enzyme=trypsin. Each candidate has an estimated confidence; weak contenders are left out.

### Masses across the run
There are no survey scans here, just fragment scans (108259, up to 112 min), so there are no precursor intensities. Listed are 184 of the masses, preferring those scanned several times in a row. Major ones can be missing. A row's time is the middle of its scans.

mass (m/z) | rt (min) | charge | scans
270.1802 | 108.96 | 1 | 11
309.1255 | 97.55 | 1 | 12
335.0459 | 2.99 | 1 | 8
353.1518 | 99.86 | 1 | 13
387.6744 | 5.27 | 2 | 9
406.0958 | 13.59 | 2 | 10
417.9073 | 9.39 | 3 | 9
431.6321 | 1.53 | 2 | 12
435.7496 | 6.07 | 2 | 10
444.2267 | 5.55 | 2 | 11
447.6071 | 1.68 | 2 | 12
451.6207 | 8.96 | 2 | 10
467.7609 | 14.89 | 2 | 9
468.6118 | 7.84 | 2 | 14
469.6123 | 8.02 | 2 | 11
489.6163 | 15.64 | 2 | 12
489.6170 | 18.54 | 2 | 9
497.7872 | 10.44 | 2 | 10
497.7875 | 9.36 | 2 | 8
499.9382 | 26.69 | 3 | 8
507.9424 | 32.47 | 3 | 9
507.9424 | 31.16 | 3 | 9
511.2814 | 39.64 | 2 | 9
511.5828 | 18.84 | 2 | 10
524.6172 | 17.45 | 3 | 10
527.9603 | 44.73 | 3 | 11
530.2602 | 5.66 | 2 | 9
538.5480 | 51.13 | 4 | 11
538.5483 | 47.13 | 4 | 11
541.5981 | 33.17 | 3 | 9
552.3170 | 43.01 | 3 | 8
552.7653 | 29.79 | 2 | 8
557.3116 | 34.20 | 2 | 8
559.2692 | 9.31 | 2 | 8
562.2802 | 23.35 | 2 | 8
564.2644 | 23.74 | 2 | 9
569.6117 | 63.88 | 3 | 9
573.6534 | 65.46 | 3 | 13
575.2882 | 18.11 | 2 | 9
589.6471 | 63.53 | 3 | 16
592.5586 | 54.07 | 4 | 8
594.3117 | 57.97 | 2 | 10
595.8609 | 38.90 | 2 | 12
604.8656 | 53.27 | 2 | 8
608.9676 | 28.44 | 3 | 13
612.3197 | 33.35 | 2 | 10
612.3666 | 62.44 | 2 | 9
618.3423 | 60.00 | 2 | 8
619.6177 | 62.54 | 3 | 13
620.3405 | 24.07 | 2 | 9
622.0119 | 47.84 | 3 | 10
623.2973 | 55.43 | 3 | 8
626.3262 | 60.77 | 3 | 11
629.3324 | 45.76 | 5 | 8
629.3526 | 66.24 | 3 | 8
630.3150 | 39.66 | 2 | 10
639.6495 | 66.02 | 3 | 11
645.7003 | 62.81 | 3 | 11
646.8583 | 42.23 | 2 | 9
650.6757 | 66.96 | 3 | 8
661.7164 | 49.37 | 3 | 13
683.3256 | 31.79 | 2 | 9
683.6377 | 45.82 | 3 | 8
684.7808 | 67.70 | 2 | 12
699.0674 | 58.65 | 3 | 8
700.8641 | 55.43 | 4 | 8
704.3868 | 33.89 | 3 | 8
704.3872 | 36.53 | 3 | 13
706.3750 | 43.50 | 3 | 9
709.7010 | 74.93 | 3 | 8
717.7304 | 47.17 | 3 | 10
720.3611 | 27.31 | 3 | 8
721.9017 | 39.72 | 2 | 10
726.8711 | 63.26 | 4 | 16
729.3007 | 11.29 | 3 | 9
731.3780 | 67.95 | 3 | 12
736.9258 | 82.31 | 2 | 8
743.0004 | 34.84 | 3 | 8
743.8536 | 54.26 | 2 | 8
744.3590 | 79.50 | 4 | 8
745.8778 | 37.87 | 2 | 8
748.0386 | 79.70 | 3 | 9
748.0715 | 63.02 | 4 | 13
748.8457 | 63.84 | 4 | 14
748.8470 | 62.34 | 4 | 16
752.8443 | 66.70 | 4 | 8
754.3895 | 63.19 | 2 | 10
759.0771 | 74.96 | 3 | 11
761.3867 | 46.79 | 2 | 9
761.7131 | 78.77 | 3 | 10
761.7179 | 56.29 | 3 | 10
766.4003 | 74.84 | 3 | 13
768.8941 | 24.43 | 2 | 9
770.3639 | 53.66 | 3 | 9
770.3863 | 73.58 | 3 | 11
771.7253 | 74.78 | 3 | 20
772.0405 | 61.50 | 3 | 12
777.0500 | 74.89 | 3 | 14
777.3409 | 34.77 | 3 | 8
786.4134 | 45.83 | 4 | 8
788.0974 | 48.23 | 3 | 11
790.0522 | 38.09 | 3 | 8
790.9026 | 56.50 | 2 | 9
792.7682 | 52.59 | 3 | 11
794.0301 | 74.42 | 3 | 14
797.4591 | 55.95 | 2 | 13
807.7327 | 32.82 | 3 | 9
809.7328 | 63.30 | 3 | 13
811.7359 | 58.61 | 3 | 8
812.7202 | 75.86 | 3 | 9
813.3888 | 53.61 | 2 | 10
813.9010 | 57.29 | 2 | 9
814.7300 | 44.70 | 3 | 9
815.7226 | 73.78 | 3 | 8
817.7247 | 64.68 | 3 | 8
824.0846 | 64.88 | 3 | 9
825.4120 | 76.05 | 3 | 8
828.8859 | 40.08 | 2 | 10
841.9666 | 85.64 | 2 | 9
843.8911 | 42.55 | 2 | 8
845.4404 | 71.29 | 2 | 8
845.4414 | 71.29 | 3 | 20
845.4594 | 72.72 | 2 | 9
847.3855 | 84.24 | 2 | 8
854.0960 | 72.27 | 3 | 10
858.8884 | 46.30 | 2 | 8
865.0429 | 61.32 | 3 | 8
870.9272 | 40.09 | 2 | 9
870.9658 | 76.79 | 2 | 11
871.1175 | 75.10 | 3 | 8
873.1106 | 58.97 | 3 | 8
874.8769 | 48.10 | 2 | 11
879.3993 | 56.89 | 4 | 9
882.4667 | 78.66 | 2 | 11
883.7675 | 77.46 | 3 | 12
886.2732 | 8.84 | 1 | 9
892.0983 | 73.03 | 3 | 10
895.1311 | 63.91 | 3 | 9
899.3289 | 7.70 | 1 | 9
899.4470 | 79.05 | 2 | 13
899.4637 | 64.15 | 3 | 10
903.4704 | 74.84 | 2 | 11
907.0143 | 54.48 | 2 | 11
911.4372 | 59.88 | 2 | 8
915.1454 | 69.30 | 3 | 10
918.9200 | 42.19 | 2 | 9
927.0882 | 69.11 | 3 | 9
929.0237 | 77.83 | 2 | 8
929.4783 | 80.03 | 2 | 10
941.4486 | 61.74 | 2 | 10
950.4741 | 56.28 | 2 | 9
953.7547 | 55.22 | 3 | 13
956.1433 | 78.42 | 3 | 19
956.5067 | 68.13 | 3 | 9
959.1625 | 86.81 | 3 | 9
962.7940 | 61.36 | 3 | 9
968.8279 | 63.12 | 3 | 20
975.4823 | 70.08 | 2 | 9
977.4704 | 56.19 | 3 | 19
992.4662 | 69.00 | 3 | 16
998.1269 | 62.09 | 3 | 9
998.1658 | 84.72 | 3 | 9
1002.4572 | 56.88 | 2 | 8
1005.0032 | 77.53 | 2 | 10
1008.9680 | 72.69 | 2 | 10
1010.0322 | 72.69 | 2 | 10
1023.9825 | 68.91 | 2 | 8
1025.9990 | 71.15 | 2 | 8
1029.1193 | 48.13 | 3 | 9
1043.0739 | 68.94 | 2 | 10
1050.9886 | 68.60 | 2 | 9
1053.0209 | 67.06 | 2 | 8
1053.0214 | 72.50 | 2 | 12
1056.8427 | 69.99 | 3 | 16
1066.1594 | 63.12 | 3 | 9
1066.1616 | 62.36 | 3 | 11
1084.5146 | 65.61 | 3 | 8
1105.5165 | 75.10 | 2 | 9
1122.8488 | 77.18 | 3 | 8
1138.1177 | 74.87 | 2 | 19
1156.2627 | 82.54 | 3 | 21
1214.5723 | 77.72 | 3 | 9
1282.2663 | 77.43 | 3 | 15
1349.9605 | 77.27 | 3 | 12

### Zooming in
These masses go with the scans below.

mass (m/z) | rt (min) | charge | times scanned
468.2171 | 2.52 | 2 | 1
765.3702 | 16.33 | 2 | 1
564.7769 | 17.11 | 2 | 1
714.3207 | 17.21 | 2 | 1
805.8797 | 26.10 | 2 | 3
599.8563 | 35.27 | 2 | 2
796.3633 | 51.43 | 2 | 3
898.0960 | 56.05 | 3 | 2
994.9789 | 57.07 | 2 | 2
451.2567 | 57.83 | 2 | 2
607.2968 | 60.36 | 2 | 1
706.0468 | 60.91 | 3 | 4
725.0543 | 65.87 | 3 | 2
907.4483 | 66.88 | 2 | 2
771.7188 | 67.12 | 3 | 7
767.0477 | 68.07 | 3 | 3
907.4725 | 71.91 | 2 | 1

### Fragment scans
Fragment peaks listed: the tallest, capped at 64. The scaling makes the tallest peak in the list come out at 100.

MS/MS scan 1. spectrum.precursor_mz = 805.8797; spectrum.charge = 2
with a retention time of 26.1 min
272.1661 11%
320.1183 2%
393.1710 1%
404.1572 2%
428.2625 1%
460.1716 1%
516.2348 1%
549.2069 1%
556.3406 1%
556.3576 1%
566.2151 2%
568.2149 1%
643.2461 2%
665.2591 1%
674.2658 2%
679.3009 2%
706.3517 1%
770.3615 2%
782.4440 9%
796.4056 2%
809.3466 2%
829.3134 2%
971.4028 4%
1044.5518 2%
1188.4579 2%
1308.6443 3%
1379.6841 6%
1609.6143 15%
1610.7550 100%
Likeliest peptide: AC(cam)ATYFDPEKGPVR (prob. 99%)
Ion assignments:
- 428.2625: y(4)
- 556.3576: y(5)
- 782.4440: y(7)
- 1044.5518: y(9)
- 1308.6443: y(11)
- 1379.6841: y(12)
- 770.3615: y(13)^2
- 404.1572: b(4)
- 829.3134: b(7)
- 549.2069: b(5)-18
- 1610.7550: precursor

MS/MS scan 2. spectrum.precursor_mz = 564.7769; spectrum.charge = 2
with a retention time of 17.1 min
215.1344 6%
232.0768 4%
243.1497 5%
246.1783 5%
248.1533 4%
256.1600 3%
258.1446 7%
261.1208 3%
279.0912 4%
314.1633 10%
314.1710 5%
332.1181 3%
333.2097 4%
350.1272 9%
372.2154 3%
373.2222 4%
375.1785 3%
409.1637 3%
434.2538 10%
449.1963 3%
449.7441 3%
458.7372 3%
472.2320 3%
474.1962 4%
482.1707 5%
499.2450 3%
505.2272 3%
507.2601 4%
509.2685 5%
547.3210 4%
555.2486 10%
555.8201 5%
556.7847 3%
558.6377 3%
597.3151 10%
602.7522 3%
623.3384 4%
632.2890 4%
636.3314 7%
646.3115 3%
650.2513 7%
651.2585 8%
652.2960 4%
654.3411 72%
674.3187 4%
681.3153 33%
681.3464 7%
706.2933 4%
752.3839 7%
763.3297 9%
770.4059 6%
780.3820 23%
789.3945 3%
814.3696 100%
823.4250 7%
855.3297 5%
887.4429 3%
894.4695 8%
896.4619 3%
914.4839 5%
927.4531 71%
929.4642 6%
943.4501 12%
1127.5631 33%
Likeliest peptide: AELC(cam)GYTSVK with an M+1 precursor (prob. 99%)
Ion assignments:
- 246.1783: y(2)
- 333.2097: y(3)
- 434.2538: y(4)
- 597.3151: y(5)
- 654.3411: y(6)
- 814.3696: y(7)
- 927.4531: y(8)
- 314.1710: b(3)
- 474.1962: b(4)
- 636.3314: y(6)-18

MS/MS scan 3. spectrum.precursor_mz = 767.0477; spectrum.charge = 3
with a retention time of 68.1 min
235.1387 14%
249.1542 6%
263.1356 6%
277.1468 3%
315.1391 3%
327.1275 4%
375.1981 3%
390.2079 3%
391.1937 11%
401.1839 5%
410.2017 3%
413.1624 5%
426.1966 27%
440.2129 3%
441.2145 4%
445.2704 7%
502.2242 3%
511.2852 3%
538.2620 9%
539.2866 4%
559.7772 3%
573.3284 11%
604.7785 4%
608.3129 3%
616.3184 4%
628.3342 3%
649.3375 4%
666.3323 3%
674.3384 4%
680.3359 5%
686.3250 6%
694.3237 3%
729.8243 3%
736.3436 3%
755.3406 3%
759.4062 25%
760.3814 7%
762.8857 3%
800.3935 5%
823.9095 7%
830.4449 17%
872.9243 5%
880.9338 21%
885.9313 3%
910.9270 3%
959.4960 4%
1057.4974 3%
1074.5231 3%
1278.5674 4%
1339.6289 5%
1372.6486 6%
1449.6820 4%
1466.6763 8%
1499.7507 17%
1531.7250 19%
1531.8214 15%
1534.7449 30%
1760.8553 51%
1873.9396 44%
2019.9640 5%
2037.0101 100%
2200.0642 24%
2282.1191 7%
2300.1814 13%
Likeliest peptide: VYYLNFKPEADEAWQNLAK (prob. 99%)
Ion assignments:
- 445.2704: y(4)
- 573.3284: y(5)
- 759.4062: y(6)
- 830.4449: y(7)
- 959.4960: y(8)
- 1074.5231: y(9)
- 686.3250: y(12)^2
- 1499.7507: y(13)
- 823.9095: y(14)^2
- 1760.8553: y(15)
- 880.9338: y(15)^2
- 1873.9396: y(16)
- 2037.0101: y(17)
- 2200.0642: y(18)
- 263.1356: b(2)
- 426.1966: b(3)
- 539.2866: b(4)
- 800.3935: b(6)
- 1057.4974: y(9)-17
- 2019.9640: y(17)-17
- 391.1937: internal-YLN
- 413.1624: internal-PEAD
- 538.2620: internal-YLNF

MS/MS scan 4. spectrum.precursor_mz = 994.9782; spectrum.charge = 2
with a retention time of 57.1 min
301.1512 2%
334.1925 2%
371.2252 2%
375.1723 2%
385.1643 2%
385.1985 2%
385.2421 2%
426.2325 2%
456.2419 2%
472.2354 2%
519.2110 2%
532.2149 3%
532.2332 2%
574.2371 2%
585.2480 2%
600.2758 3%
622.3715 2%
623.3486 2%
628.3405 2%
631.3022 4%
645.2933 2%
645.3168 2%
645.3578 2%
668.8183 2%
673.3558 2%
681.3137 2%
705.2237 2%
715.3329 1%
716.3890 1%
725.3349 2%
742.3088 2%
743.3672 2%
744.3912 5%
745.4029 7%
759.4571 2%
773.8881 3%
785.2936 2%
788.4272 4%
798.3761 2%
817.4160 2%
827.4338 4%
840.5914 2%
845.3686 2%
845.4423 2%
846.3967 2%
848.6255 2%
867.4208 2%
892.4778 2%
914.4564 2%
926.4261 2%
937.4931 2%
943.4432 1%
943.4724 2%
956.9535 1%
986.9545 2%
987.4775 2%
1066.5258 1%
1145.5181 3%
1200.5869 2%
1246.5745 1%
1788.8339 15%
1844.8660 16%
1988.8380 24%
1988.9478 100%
Likeliest peptide: VTGPEFITGYQAGTDSFAK (prob. 90%)
Ion assignments:
- 725.3349: y(7)
- 1788.8339: y(17)
- 631.3022: b(6)
- 744.3912: b(7)
- 845.4423: b(8)
- 827.4338: b(8)-18
- 716.3890: a(7)
- 1988.9478: precursor

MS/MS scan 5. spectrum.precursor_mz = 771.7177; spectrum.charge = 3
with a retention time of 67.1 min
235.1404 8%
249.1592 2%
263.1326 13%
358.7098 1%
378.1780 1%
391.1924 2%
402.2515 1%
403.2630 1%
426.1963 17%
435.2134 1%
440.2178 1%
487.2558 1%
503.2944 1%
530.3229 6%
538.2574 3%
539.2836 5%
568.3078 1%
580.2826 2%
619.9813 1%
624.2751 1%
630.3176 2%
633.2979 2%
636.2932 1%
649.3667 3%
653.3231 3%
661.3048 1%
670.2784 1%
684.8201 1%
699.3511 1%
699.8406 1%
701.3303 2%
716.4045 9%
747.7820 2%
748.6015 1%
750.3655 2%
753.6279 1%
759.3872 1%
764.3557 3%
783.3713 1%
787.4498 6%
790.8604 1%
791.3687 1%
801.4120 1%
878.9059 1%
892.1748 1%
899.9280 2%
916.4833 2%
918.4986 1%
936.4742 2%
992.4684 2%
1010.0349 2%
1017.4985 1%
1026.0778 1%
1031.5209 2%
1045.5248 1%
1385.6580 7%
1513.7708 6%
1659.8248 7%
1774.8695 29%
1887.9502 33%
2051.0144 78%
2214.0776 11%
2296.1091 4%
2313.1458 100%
Against scan 3, the neutral mass is about 14.01 Da heavier. Shared peaks include that scan's b(3) and b(4). Moved by the same mass: scan 3's y(13) to 1513.7708, y(15) to 1774.8695, y(16) to 1887.9502, y(17) to 2051.0144, y(18) to 2214.0776.
Likeliest peptide: VYYLNFKPEADE(me)AWQNLAK (prob. 50%); or VYYLNFKPEAD(me)EAWQNLAK (prob. 25%); or VYYLNFKPE(me)ADEAWQNLAK (prob. 5%)
Ion assignments (first sequence):
- 487.2558: y(8)^2
- 580.2826: y(10)^2
- 1385.6580: y(12)
- 1513.7708: y(13)
- 1774.8695: y(15)
- 1887.9502: y(16)
- 2051.0144: y(17)
- 2214.0776: y(18)
- 426.1963: b(3)
- 539.2836: b(4)
- 653.3231: b(5)
- 684.8201: y(12)-17^2
- 1017.4985: y(17)-17^2
- 636.2932: b(5)-17
- 783.3713: b(6)-17
- 235.1404: a(2)
- 2313.1458: precursor
- 391.1924: internal-YLN
- 440.2178: internal-YYL
- 503.2944: internal-LNFK

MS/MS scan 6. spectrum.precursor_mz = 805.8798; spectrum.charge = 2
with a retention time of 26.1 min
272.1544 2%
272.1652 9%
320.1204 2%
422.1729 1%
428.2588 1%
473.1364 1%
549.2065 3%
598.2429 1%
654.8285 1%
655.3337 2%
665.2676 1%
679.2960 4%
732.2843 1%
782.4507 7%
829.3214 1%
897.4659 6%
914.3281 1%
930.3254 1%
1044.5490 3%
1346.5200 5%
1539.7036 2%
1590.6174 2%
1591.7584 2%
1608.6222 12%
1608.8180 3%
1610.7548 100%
Same precursor as scan 1 and at about the same time. The peaks in common include scan 1's b(7), y(4), y(7) and y(9).
Likeliest peptide: AC(cam)ATYFDPEKGPVR (prob. 90%)
Ion assignments:
- 428.2588: y(4)
- 782.4507: y(7)
- 897.4659: y(8)
- 1044.5490: y(9)
- 654.8285: y(11)^2
- 1539.7036: y(13)
- 829.3214: b(7)
- 549.2065: b(5)-18
- 1610.7548: precursor
- 655.3337: y(11)^2 13C

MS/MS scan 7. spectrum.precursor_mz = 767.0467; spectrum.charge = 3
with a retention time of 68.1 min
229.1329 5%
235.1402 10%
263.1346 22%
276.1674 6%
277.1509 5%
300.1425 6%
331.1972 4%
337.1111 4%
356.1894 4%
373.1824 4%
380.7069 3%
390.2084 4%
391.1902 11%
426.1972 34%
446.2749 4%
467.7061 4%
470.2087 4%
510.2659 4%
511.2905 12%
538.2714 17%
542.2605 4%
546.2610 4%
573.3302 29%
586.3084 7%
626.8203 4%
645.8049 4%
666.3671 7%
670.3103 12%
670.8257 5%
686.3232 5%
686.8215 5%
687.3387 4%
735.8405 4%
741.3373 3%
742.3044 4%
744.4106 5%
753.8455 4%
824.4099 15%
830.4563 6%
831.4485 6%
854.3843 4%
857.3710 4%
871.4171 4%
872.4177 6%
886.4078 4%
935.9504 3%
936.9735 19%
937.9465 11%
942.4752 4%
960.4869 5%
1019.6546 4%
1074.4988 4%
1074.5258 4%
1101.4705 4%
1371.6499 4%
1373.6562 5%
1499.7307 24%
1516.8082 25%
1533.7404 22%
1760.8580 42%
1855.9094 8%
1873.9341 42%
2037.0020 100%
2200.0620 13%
Same precursor as scan 3 and at about the same time. The peaks in common include scan 3's y(7), y(9), y(12)^2, y(13), y(15), y(16), y(17) and y(18).
Likeliest peptide: VYYLNFKPEADEAWQNLAK (prob. 99%)
Ion assignments:
- 573.3302: y(5)
- 830.4563: y(7)
- 1074.5258: y(9)
- 1371.6499: y(12)
- 686.3232: y(12)^2
- 1499.7307: y(13)
- 1760.8580: y(15)
- 1873.9341: y(16)
- 2037.0020: y(17)
- 2200.0620: y(18)
- 263.1346: b(2)
- 426.1972: b(3)
- 670.8257: b(11)^2
- 942.4752: y(8)-17
- 872.4177: y(15)-17^2
- 1855.9094: y(16)-18
- 235.1402: a(2)
- 276.1674: internal-FK
- 277.1509: internal-YL
- 356.1894: internal-QNL
- 390.2084: internal-NFK
- 686.8215: y(12)^2 13C

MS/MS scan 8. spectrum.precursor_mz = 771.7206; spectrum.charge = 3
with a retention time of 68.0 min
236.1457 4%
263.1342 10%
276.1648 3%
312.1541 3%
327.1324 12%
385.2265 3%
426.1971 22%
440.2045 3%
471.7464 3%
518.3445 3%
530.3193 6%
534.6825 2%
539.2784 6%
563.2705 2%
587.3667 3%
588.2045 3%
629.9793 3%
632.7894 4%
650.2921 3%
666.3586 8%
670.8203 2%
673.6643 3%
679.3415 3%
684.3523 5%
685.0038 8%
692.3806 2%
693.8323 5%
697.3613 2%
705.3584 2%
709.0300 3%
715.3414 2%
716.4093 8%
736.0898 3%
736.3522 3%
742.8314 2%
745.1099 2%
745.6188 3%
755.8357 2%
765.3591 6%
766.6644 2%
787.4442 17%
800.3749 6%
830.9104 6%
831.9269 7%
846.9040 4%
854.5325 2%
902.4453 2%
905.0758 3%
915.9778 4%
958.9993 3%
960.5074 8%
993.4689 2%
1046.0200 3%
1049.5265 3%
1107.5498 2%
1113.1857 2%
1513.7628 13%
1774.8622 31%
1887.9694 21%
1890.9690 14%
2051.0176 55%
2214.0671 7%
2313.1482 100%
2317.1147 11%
Likeliest peptide: VYYLNFKPEADE(me)AWQNLAK (prob. 20%); or VYYLNFKPEAD(me)EAWQNLAK (prob. 5%)
Ion assignments (first sequence):
- 1513.7628: y(13)
- 830.9104: y(14)^2
- 1774.8622: y(15)
- 1887.9694: y(16)
- 2051.0176: y(17)
- 2214.0671: y(18)
- 1107.5498: y(18)^2
- 263.1342: b(2)
- 426.1971: b(3)
- 539.2784: b(4)
- 800.3749: b(6)
- 670.8203: b(11)^2
- 2313.1482: precursor

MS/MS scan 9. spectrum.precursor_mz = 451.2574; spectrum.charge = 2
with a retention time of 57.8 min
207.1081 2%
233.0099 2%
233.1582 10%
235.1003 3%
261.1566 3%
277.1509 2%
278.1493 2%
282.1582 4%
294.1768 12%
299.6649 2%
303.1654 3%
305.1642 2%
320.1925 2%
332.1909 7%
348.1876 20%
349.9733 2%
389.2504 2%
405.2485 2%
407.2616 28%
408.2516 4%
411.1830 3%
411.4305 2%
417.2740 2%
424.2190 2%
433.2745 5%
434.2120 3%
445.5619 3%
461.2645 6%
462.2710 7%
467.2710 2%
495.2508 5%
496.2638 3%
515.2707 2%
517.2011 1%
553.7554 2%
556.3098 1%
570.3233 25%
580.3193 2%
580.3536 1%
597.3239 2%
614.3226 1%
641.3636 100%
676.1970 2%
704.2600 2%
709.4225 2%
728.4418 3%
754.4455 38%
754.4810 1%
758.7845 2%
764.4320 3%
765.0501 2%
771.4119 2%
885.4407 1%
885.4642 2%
Likeliest peptide: FLAYLFK (prob. 90%)
Ion assignments:
- 294.1768: y(2)
- 407.2616: y(3)
- 570.3233: y(4)
- 641.3636: y(5)
- 754.4455: y(6)
- 261.1566: b(2)
- 332.1909: b(3)
- 495.2508: b(4)
- 277.1509: y(2)-17
- 389.2504: y(3)-18
- 233.1582: a(2)
- 348.1876: internal-LAY
- 424.2190: internal-YLF

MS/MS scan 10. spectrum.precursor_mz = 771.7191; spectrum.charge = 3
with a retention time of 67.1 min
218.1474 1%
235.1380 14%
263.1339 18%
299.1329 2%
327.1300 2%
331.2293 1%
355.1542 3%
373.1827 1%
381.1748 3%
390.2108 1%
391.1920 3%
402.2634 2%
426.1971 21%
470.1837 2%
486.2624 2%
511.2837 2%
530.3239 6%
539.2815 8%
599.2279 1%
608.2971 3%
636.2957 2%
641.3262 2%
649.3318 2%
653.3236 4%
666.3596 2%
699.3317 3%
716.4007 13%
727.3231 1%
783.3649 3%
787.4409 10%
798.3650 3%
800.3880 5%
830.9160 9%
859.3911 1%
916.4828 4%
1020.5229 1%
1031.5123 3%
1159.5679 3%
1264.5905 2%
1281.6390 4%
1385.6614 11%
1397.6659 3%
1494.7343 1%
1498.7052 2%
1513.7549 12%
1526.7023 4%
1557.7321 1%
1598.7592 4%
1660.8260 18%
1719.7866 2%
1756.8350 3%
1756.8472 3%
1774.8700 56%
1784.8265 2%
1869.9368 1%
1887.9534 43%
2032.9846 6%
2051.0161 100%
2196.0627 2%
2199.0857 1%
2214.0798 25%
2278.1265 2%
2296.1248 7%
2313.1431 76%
Likeliest peptide: unidentified

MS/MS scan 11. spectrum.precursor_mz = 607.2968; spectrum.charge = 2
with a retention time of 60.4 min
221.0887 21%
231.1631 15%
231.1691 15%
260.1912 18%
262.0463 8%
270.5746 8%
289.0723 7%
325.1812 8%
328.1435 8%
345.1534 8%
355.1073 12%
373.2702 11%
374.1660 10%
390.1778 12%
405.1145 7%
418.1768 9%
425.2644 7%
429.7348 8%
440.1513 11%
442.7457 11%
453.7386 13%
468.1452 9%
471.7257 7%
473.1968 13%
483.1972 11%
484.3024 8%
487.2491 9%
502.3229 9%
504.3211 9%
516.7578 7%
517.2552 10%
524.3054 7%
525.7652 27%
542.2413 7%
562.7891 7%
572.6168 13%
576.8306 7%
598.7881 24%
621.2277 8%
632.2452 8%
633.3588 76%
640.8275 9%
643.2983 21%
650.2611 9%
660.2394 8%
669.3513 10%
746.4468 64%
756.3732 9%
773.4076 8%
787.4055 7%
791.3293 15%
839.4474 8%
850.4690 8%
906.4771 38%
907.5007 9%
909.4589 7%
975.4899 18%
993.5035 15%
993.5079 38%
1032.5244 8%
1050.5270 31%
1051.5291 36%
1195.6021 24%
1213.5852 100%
Likeliest peptide: YGSC(cam)LMELLK (prob. 98%)
Ion assignments:
- 502.3229: y(4)
- 633.3588: y(5)
- 746.4468: y(6)
- 906.4771: y(7)
- 453.7386: y(7)^2
- 993.5079: y(8)
- 1050.5270: y(9)
- 525.7652: y(9)^2
- 221.0887: b(2)
- 975.4899: y(8)-18
- 1032.5244: y(9)-18
- 516.7578: y(9)-18^2
- 517.2552: y(9)-17^2
- 598.7881: precursor-17^2
- 1213.5852: precursor
- 418.1768: internal-GSC(cam)L
- 1051.5291: y(9) 13C

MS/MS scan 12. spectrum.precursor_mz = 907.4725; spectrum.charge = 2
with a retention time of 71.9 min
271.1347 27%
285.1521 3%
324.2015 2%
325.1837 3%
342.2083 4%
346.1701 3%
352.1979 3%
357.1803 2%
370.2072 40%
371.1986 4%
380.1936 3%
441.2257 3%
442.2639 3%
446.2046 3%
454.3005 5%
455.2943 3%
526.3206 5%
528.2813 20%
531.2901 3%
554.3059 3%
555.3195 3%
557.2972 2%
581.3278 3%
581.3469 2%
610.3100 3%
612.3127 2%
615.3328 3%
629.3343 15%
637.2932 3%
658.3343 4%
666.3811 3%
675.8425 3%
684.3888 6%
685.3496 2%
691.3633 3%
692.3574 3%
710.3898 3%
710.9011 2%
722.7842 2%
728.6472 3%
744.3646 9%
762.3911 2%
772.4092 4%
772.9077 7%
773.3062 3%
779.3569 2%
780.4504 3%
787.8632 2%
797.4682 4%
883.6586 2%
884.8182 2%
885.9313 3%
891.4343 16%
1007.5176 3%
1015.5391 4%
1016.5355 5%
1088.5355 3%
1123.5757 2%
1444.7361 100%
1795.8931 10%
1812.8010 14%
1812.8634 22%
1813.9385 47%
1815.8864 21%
Likeliest peptide: GNVVPLETLFDTPGAQR (prob. 90%)
Ion assignments:
- 528.2813: y(5)
- 629.3343: y(6)
- 744.3646: y(7)
- 891.4343: y(8)
- 1444.7361: y(13)
- 772.4092: y(14)^2
- 271.1347: b(3)
- 370.2072: b(4)
- 612.3127: y(6)-17
- 1088.5355: y(10)-17
- 352.1979: b(4)-18
- 692.3574: b(7)-17
- 1813.9385: precursor
- 772.9077: y(14)^2 13C

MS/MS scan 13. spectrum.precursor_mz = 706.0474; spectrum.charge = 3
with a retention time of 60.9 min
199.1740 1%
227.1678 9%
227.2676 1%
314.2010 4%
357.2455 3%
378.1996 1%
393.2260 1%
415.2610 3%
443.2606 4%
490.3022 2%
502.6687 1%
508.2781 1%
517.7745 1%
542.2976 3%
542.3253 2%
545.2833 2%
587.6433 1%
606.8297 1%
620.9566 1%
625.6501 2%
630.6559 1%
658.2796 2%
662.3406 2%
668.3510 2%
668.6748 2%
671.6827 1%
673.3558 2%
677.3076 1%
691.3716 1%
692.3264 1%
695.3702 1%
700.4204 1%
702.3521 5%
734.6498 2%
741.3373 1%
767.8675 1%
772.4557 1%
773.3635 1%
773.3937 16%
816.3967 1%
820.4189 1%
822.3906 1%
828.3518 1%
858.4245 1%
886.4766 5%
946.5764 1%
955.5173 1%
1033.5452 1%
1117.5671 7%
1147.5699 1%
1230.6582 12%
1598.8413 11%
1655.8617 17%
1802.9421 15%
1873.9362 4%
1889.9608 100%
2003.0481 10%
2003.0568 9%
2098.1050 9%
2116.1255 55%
Likeliest peptide: IISFGPRPTNFLAC(cam)NAPIK (prob. 99%)
Ion assignments:
- 357.2455: y(3)
- 542.3253: y(5)
- 702.3521: y(6)
- 773.3937: y(7)
- 886.4766: y(8)
- 1033.5452: y(9)
- 1598.8413: y(14)
- 1655.8617: y(15)
- 1802.9421: y(16)
- 1889.9608: y(17)
- 630.6559: y(17)^3
- 2003.0568: y(18)
- 668.3510: y(18)^3
- 542.2976: b(10)^2
- 1230.6582: b(11)
- 443.2606: b(4)-18
- 606.8297: b(11)-18^2
- 2116.1255: precursor

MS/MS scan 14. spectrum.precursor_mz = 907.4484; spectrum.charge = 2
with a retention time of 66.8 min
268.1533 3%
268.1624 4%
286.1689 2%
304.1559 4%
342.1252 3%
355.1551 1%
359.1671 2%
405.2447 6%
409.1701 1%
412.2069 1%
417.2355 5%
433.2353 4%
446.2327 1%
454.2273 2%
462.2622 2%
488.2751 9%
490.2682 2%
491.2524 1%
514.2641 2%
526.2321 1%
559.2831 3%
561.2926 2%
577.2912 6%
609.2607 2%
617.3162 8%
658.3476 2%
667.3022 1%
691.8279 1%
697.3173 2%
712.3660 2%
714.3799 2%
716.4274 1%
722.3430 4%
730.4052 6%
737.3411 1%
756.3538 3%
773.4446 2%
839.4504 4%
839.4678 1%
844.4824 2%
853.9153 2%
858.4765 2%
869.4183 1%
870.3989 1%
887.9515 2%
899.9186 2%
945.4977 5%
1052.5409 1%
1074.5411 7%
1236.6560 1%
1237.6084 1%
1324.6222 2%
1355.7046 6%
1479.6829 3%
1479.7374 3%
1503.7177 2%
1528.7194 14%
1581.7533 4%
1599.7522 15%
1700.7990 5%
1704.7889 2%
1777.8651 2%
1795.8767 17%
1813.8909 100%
Likeliest peptide: LTAFGSYENTLEAIER (prob. 99%)
Ion assignments:
- 304.1559: y(2)
- 417.2355: y(3)
- 488.2751: y(4)
- 617.3162: y(5)
- 730.4052: y(6)
- 945.4977: y(8)
- 1074.5411: y(9)
- 1237.6084: y(10)
- 1324.6222: y(11)
- 1528.7194: y(13)
- 1599.7522: y(14)
- 1700.7990: y(15)
- 286.1689: b(3)
- 433.2353: b(4)
- 490.2682: b(5)
- 577.2912: b(6)
- 869.4183: b(8)
- 756.3538: y(13)-17^2
- 1581.7533: y(14)-18
- 268.1624: b(3)-18
- 559.2831: b(6)-18
- 722.3430: b(7)-18
- 405.2447: a(4)
- 1813.8909: precursor
Another precursor seems to contribute: NTAISGITVPEDYPDGELAGGQVITAK, charge 3, m/z 906.12; its peaks: y(7) 716.4274, y(8) 773.4446, y(9) 844.4824, y(14) 1355.7046

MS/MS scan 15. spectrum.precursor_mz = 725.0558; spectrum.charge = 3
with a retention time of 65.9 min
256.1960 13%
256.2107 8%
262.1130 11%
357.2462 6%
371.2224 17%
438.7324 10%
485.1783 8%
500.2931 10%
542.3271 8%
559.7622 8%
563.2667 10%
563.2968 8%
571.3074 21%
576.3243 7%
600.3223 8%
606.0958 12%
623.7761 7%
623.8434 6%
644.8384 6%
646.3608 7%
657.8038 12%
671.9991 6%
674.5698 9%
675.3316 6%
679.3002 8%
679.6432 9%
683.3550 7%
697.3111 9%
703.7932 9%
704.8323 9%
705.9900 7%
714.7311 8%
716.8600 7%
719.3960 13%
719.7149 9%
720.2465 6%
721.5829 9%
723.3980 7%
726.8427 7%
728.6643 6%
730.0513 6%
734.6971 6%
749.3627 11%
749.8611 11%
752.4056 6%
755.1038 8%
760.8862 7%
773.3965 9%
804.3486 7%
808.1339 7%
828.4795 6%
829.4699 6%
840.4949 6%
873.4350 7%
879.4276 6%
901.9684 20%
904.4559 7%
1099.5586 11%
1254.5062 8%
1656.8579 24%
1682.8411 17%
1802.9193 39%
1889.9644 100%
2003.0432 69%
Likeliest peptide: (cam)-IISFGPRPTNFLAC(cam)NAPIK (prob. 40%)
Ion assignments:
- 357.2462: y(3)
- 542.3271: y(5)
- 773.3965: y(7)
- 1802.9193: y(16)
- 901.9684: y(16)^2
- 1889.9644: y(17)
- 2003.0432: y(18)
- 371.2224: b(3)
- 828.4795: b(7)
- 873.4350: b(15)^2
- 500.2931: b(4)-18
- 719.3960: precursor-17^3

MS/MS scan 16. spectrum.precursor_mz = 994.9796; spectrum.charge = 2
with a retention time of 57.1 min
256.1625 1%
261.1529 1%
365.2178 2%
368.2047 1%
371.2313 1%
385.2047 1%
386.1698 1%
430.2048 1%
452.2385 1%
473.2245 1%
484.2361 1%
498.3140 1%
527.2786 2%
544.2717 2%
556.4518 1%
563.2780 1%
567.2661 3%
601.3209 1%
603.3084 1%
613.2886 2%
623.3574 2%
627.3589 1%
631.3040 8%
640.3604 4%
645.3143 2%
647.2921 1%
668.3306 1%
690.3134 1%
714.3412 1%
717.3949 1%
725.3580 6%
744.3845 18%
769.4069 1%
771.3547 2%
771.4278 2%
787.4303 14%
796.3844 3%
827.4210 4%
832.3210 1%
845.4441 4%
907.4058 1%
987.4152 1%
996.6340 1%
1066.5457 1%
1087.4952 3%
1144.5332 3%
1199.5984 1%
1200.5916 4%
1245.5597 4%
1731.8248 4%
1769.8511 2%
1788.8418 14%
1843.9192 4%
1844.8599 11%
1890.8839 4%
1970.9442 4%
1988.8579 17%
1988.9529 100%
The same precursor as scan 4 and at about the same time. The peaks in common include scan 4's b(6), b(7), b(8) and y(17).
Likeliest peptide: VTGPEFITGYQAGTDSFAK (prob. 99%)
Ion assignments:
- 365.2178: y(3)
- 567.2661: y(5)
- 668.3306: y(6)
- 725.3580: y(7)
- 796.3844: y(8)
- 1087.4952: y(10)
- 1144.5332: y(11)
- 1245.5597: y(12)
- 1731.8248: y(16)
- 1788.8418: y(17)
- 484.2361: b(5)
- 631.3040: b(6)
- 744.3845: b(7)
- 845.4441: b(8)
- 907.4058: y(9)-17
- 613.2886: b(6)-18
- 827.4210: b(8)-18
- 603.3084: a(6)
- 1988.9529: precursor

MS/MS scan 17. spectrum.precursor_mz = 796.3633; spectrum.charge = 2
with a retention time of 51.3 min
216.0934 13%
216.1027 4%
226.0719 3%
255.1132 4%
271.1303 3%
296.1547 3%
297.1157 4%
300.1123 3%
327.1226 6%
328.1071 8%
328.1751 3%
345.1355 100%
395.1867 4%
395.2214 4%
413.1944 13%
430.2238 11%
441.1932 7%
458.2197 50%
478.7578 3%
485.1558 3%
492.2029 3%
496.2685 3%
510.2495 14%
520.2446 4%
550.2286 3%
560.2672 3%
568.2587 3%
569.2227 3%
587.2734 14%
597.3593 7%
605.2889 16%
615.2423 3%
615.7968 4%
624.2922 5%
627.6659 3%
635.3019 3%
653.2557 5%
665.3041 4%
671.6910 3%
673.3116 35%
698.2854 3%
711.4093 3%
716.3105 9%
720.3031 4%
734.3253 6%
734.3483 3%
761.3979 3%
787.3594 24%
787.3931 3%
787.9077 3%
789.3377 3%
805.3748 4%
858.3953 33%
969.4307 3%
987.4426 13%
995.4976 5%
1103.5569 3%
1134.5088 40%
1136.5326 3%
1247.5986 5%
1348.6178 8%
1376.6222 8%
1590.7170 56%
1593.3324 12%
Likeliest peptide: TNEIFEANYDFTK (prob. 99%)
Ion assignments:
- 395.2214: y(3)
- 510.2495: y(4)
- 673.3116: y(5)
- 787.3594: y(6)
- 858.3953: y(7)
- 987.4426: y(8)
- 1134.5088: y(9)
- 1247.5986: y(10)
- 624.2922: y(10)^2
- 1376.6222: y(11)
- 216.0934: b(2)
- 345.1355: b(3)
- 458.2197: b(4)
- 605.2889: b(5)
- 734.3253: b(6)
- 805.3748: b(7)
- 969.4307: y(8)-18
- 615.7968: y(10)-17^2
- 327.1226: b(3)-18
- 328.1071: b(3)-17
- 441.1932: b(4)-17
- 587.2734: b(5)-18
- 716.3105: b(6)-18
- 430.2238: a(4)

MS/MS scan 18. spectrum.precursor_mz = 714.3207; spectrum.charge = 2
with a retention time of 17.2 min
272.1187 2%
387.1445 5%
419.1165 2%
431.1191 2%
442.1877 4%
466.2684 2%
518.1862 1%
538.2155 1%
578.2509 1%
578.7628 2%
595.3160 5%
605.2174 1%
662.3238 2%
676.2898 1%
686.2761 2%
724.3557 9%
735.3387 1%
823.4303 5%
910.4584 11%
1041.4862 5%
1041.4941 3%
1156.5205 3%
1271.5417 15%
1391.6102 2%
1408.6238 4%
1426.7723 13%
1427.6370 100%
Likeliest peptide: GVDDMSVEEYRK (prob. 99%)
Ion assignments:
- 466.2684: y(3)
- 595.3160: y(4)
- 724.3557: y(5)
- 823.4303: y(6)
- 910.4584: y(7)
- 1041.4941: y(8)
- 1156.5205: y(9)
- 578.7628: y(9)^2
- 1271.5417: y(10)
- 272.1187: b(3)
- 387.1445: b(4)
- 518.1862: b(5)
- 605.2174: b(6)
- 686.2761: b(7)-18
- 1427.6370: precursor
- 578.2509: internal-EEYR

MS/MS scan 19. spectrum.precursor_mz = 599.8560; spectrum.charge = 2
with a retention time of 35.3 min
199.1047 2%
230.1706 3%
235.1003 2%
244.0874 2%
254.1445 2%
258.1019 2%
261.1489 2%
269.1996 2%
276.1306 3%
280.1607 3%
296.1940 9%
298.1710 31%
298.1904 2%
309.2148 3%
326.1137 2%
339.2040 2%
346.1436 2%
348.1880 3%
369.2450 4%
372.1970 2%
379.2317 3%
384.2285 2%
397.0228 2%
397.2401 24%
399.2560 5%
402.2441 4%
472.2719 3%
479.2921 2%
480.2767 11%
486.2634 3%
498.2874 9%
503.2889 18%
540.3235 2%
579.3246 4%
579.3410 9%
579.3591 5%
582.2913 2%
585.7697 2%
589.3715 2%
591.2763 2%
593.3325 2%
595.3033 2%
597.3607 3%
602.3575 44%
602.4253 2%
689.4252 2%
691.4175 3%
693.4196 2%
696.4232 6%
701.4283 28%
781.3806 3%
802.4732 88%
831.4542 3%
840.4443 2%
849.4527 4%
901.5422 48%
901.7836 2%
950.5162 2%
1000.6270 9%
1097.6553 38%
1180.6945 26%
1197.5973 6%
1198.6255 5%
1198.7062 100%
Likeliest peptide: TPVVTVVTQVR (prob. 99%)
Ion assignments:
- 402.2441: y(3)
- 503.2889: y(4)
- 602.3575: y(5)
- 701.4283: y(6)
- 802.4732: y(7)
- 901.5422: y(8)
- 1000.6270: y(9)
- 1097.6553: y(10)
- 199.1047: b(2)
- 298.1710: b(3)
- 397.2401: b(4)
- 498.2874: b(5)
- 597.3607: b(6)
- 696.4232: b(7)
- 486.2634: y(4)-17
- 540.3235: y(10)-18^2
- 280.1607: b(3)-18
- 379.2317: b(4)-18
- 480.2767: b(5)-18
- 579.3410: b(6)-18
- 369.2450: a(4)
- 1198.7062: precursor
- 296.1940: internal-PVV
- 399.2560: internal-VVTV

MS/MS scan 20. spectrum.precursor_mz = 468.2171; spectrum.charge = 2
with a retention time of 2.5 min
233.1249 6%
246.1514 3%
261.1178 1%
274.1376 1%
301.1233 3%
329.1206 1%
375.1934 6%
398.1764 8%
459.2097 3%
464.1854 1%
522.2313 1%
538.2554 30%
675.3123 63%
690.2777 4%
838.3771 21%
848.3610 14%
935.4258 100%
Likeliest peptide: PYHYEAR (prob. 99%)
Ion assignments:
- 246.1514: y(2)
- 375.1934: y(3)
- 538.2554: y(4)
- 675.3123: y(5)
- 838.3771: y(6)
- 398.1764: b(3)
- 690.2777: b(5)
- 261.1178: y(4)-17^2
- 233.1249: a(2)
- 459.2097: precursor-18^2
- 935.4258: precursor
- 301.1233: internal-YH
- 464.1854: internal-YHY

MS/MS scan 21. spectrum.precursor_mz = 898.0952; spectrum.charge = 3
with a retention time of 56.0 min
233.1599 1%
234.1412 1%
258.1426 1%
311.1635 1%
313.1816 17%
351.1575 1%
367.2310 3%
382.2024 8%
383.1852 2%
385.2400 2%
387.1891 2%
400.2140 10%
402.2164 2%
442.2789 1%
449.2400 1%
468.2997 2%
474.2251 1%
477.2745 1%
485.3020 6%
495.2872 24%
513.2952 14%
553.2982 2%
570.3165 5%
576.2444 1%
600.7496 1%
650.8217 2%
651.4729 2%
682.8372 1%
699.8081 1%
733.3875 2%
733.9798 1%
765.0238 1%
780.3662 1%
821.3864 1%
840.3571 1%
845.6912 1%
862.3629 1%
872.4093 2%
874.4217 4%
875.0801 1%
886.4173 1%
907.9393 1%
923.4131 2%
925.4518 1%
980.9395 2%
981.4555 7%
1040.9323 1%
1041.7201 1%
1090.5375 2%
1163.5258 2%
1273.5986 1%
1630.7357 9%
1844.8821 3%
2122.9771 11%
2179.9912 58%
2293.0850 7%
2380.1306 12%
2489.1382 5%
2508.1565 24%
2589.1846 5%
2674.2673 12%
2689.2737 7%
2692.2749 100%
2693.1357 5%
Likeliest peptide: ALQSIGYDTIASGDSHNDLGMIQASK (prob. 99%)
Ion assignments:
- 234.1412: y(2)
- 650.8217: y(12)^2
- 780.3662: y(15)^2
- 1630.7357: y(16)
- 872.4093: y(17)^2
- 1844.8821: y(18)
- 2122.9771: y(20)
- 2179.9912: y(21)
- 2293.0850: y(22)
- 2380.1306: y(23)
- 2508.1565: y(24)
- 874.4217: y(25)^3
- 313.1816: b(3)
- 400.2140: b(4)
- 513.2952: b(5)
- 570.3165: b(6)
- 733.3875: b(7)
- 923.4131: b(18)^2
- 1273.5986: b(25)^2
- 699.8081: y(13)-17^2
- 382.2024: b(4)-18
- 383.1852: b(4)-17
- 495.2872: b(5)-18
- 553.2982: b(6)-17
- 2692.2749: precursor
- 258.1426: internal-SIG

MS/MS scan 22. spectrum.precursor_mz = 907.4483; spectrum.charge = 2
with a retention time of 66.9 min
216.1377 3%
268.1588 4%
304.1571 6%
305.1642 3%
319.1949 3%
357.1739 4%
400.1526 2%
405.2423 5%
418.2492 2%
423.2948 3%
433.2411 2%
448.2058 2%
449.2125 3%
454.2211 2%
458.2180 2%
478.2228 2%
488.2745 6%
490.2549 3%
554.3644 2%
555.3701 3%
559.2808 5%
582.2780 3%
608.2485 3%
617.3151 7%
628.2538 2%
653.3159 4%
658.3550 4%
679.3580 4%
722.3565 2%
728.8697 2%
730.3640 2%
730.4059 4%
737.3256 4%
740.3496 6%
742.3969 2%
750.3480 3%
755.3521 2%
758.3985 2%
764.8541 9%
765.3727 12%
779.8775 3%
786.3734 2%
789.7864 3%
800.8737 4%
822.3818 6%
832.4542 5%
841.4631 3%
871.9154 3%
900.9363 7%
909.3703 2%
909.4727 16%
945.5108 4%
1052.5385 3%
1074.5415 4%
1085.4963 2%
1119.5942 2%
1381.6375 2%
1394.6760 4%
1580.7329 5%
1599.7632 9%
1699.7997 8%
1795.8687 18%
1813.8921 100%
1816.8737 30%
Same precursor as scan 14 and at about the same time. Recurring here: that scan's b(4), y(2), y(4), y(5), y(6), y(9) and y(14).
Likeliest peptide: LTAFGSYENTLEAIER (prob. 99%)
Ion assignments:
- 304.1571: y(2)
- 488.2745: y(4)
- 617.3151: y(5)
- 730.4059: y(6)
- 1074.5415: y(9)
- 1381.6375: y(12)
- 764.8541: y(13)^2
- 1599.7632: y(14)
- 433.2411: b(4)
- 490.2549: b(5)
- 740.3496: b(7)
- 268.1588: b(3)-18
- 559.2808: b(6)-18
- 405.2423: a(4)

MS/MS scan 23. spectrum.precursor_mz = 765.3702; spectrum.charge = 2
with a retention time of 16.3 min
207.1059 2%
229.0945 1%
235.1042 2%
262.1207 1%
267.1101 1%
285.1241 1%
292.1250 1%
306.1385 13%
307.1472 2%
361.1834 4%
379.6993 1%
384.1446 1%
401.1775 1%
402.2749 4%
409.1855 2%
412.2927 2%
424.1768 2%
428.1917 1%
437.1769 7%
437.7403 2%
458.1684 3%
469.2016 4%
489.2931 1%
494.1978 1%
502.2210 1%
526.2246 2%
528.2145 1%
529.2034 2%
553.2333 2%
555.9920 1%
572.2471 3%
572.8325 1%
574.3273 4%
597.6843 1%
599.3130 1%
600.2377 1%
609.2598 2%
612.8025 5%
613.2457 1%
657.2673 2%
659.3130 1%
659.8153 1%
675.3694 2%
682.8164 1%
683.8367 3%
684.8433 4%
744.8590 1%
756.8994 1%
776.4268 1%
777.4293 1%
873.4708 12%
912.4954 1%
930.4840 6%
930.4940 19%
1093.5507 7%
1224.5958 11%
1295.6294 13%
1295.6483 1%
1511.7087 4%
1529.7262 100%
Likeliest peptide: YAAMYGPTTGDKVR (prob. 99%)
Ion assignments:
- 402.2749: y(3)
- 574.3273: y(5)
- 675.3694: y(6)
- 776.4268: y(7)
- 873.4708: y(8)
- 930.4940: y(9)
- 1093.5507: y(10)
- 1224.5958: y(11)
- 612.8025: y(11)^2
- 1295.6483: y(12)
- 683.8367: y(13)^2
- 235.1042: b(2)
- 306.1385: b(3)
- 437.1769: b(4)
- 600.2377: b(5)
- 657.2673: b(6)
- 912.4954: y(9)-18
- 409.1855: a(4)
- 572.2471: a(5)
- 1529.7262: precursor

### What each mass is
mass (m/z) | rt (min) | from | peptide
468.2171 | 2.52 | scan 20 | PYHYEAR
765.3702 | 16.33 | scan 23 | YAAMYGPTTGDKVR
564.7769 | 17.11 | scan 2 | AELC(cam)GYTSVK with an M+1 precursor
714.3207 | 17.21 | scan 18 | GVDDMSVEEYRK
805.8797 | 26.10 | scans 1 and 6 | AC(cam)ATYFDPEKGPVR
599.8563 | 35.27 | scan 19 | TPVVTVVTQVR
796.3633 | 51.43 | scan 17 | TNEIFEANYDFTK
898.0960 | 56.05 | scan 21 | ALQSIGYDTIASGDSHNDLGMIQASK
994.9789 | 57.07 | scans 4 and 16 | VTGPEFITGYQAGTDSFAK
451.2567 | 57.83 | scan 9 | FLAYLFK
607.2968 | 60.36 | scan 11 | YGSC(cam)LMELLK
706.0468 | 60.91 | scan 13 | IISFGPRPTNFLAC(cam)NAPIK
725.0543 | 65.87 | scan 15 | (cam)-IISFGPRPTNFLAC(cam)NAPIK (only a guess)
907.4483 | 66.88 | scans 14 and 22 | LTAFGSYENTLEAIER
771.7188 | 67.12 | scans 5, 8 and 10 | VYYLNFKPEADE(me)AWQNLAK (uncertain)
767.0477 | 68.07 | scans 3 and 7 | VYYLNFKPEADEAWQNLAK
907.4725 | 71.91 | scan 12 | GNVVPLETLFDTPGAQR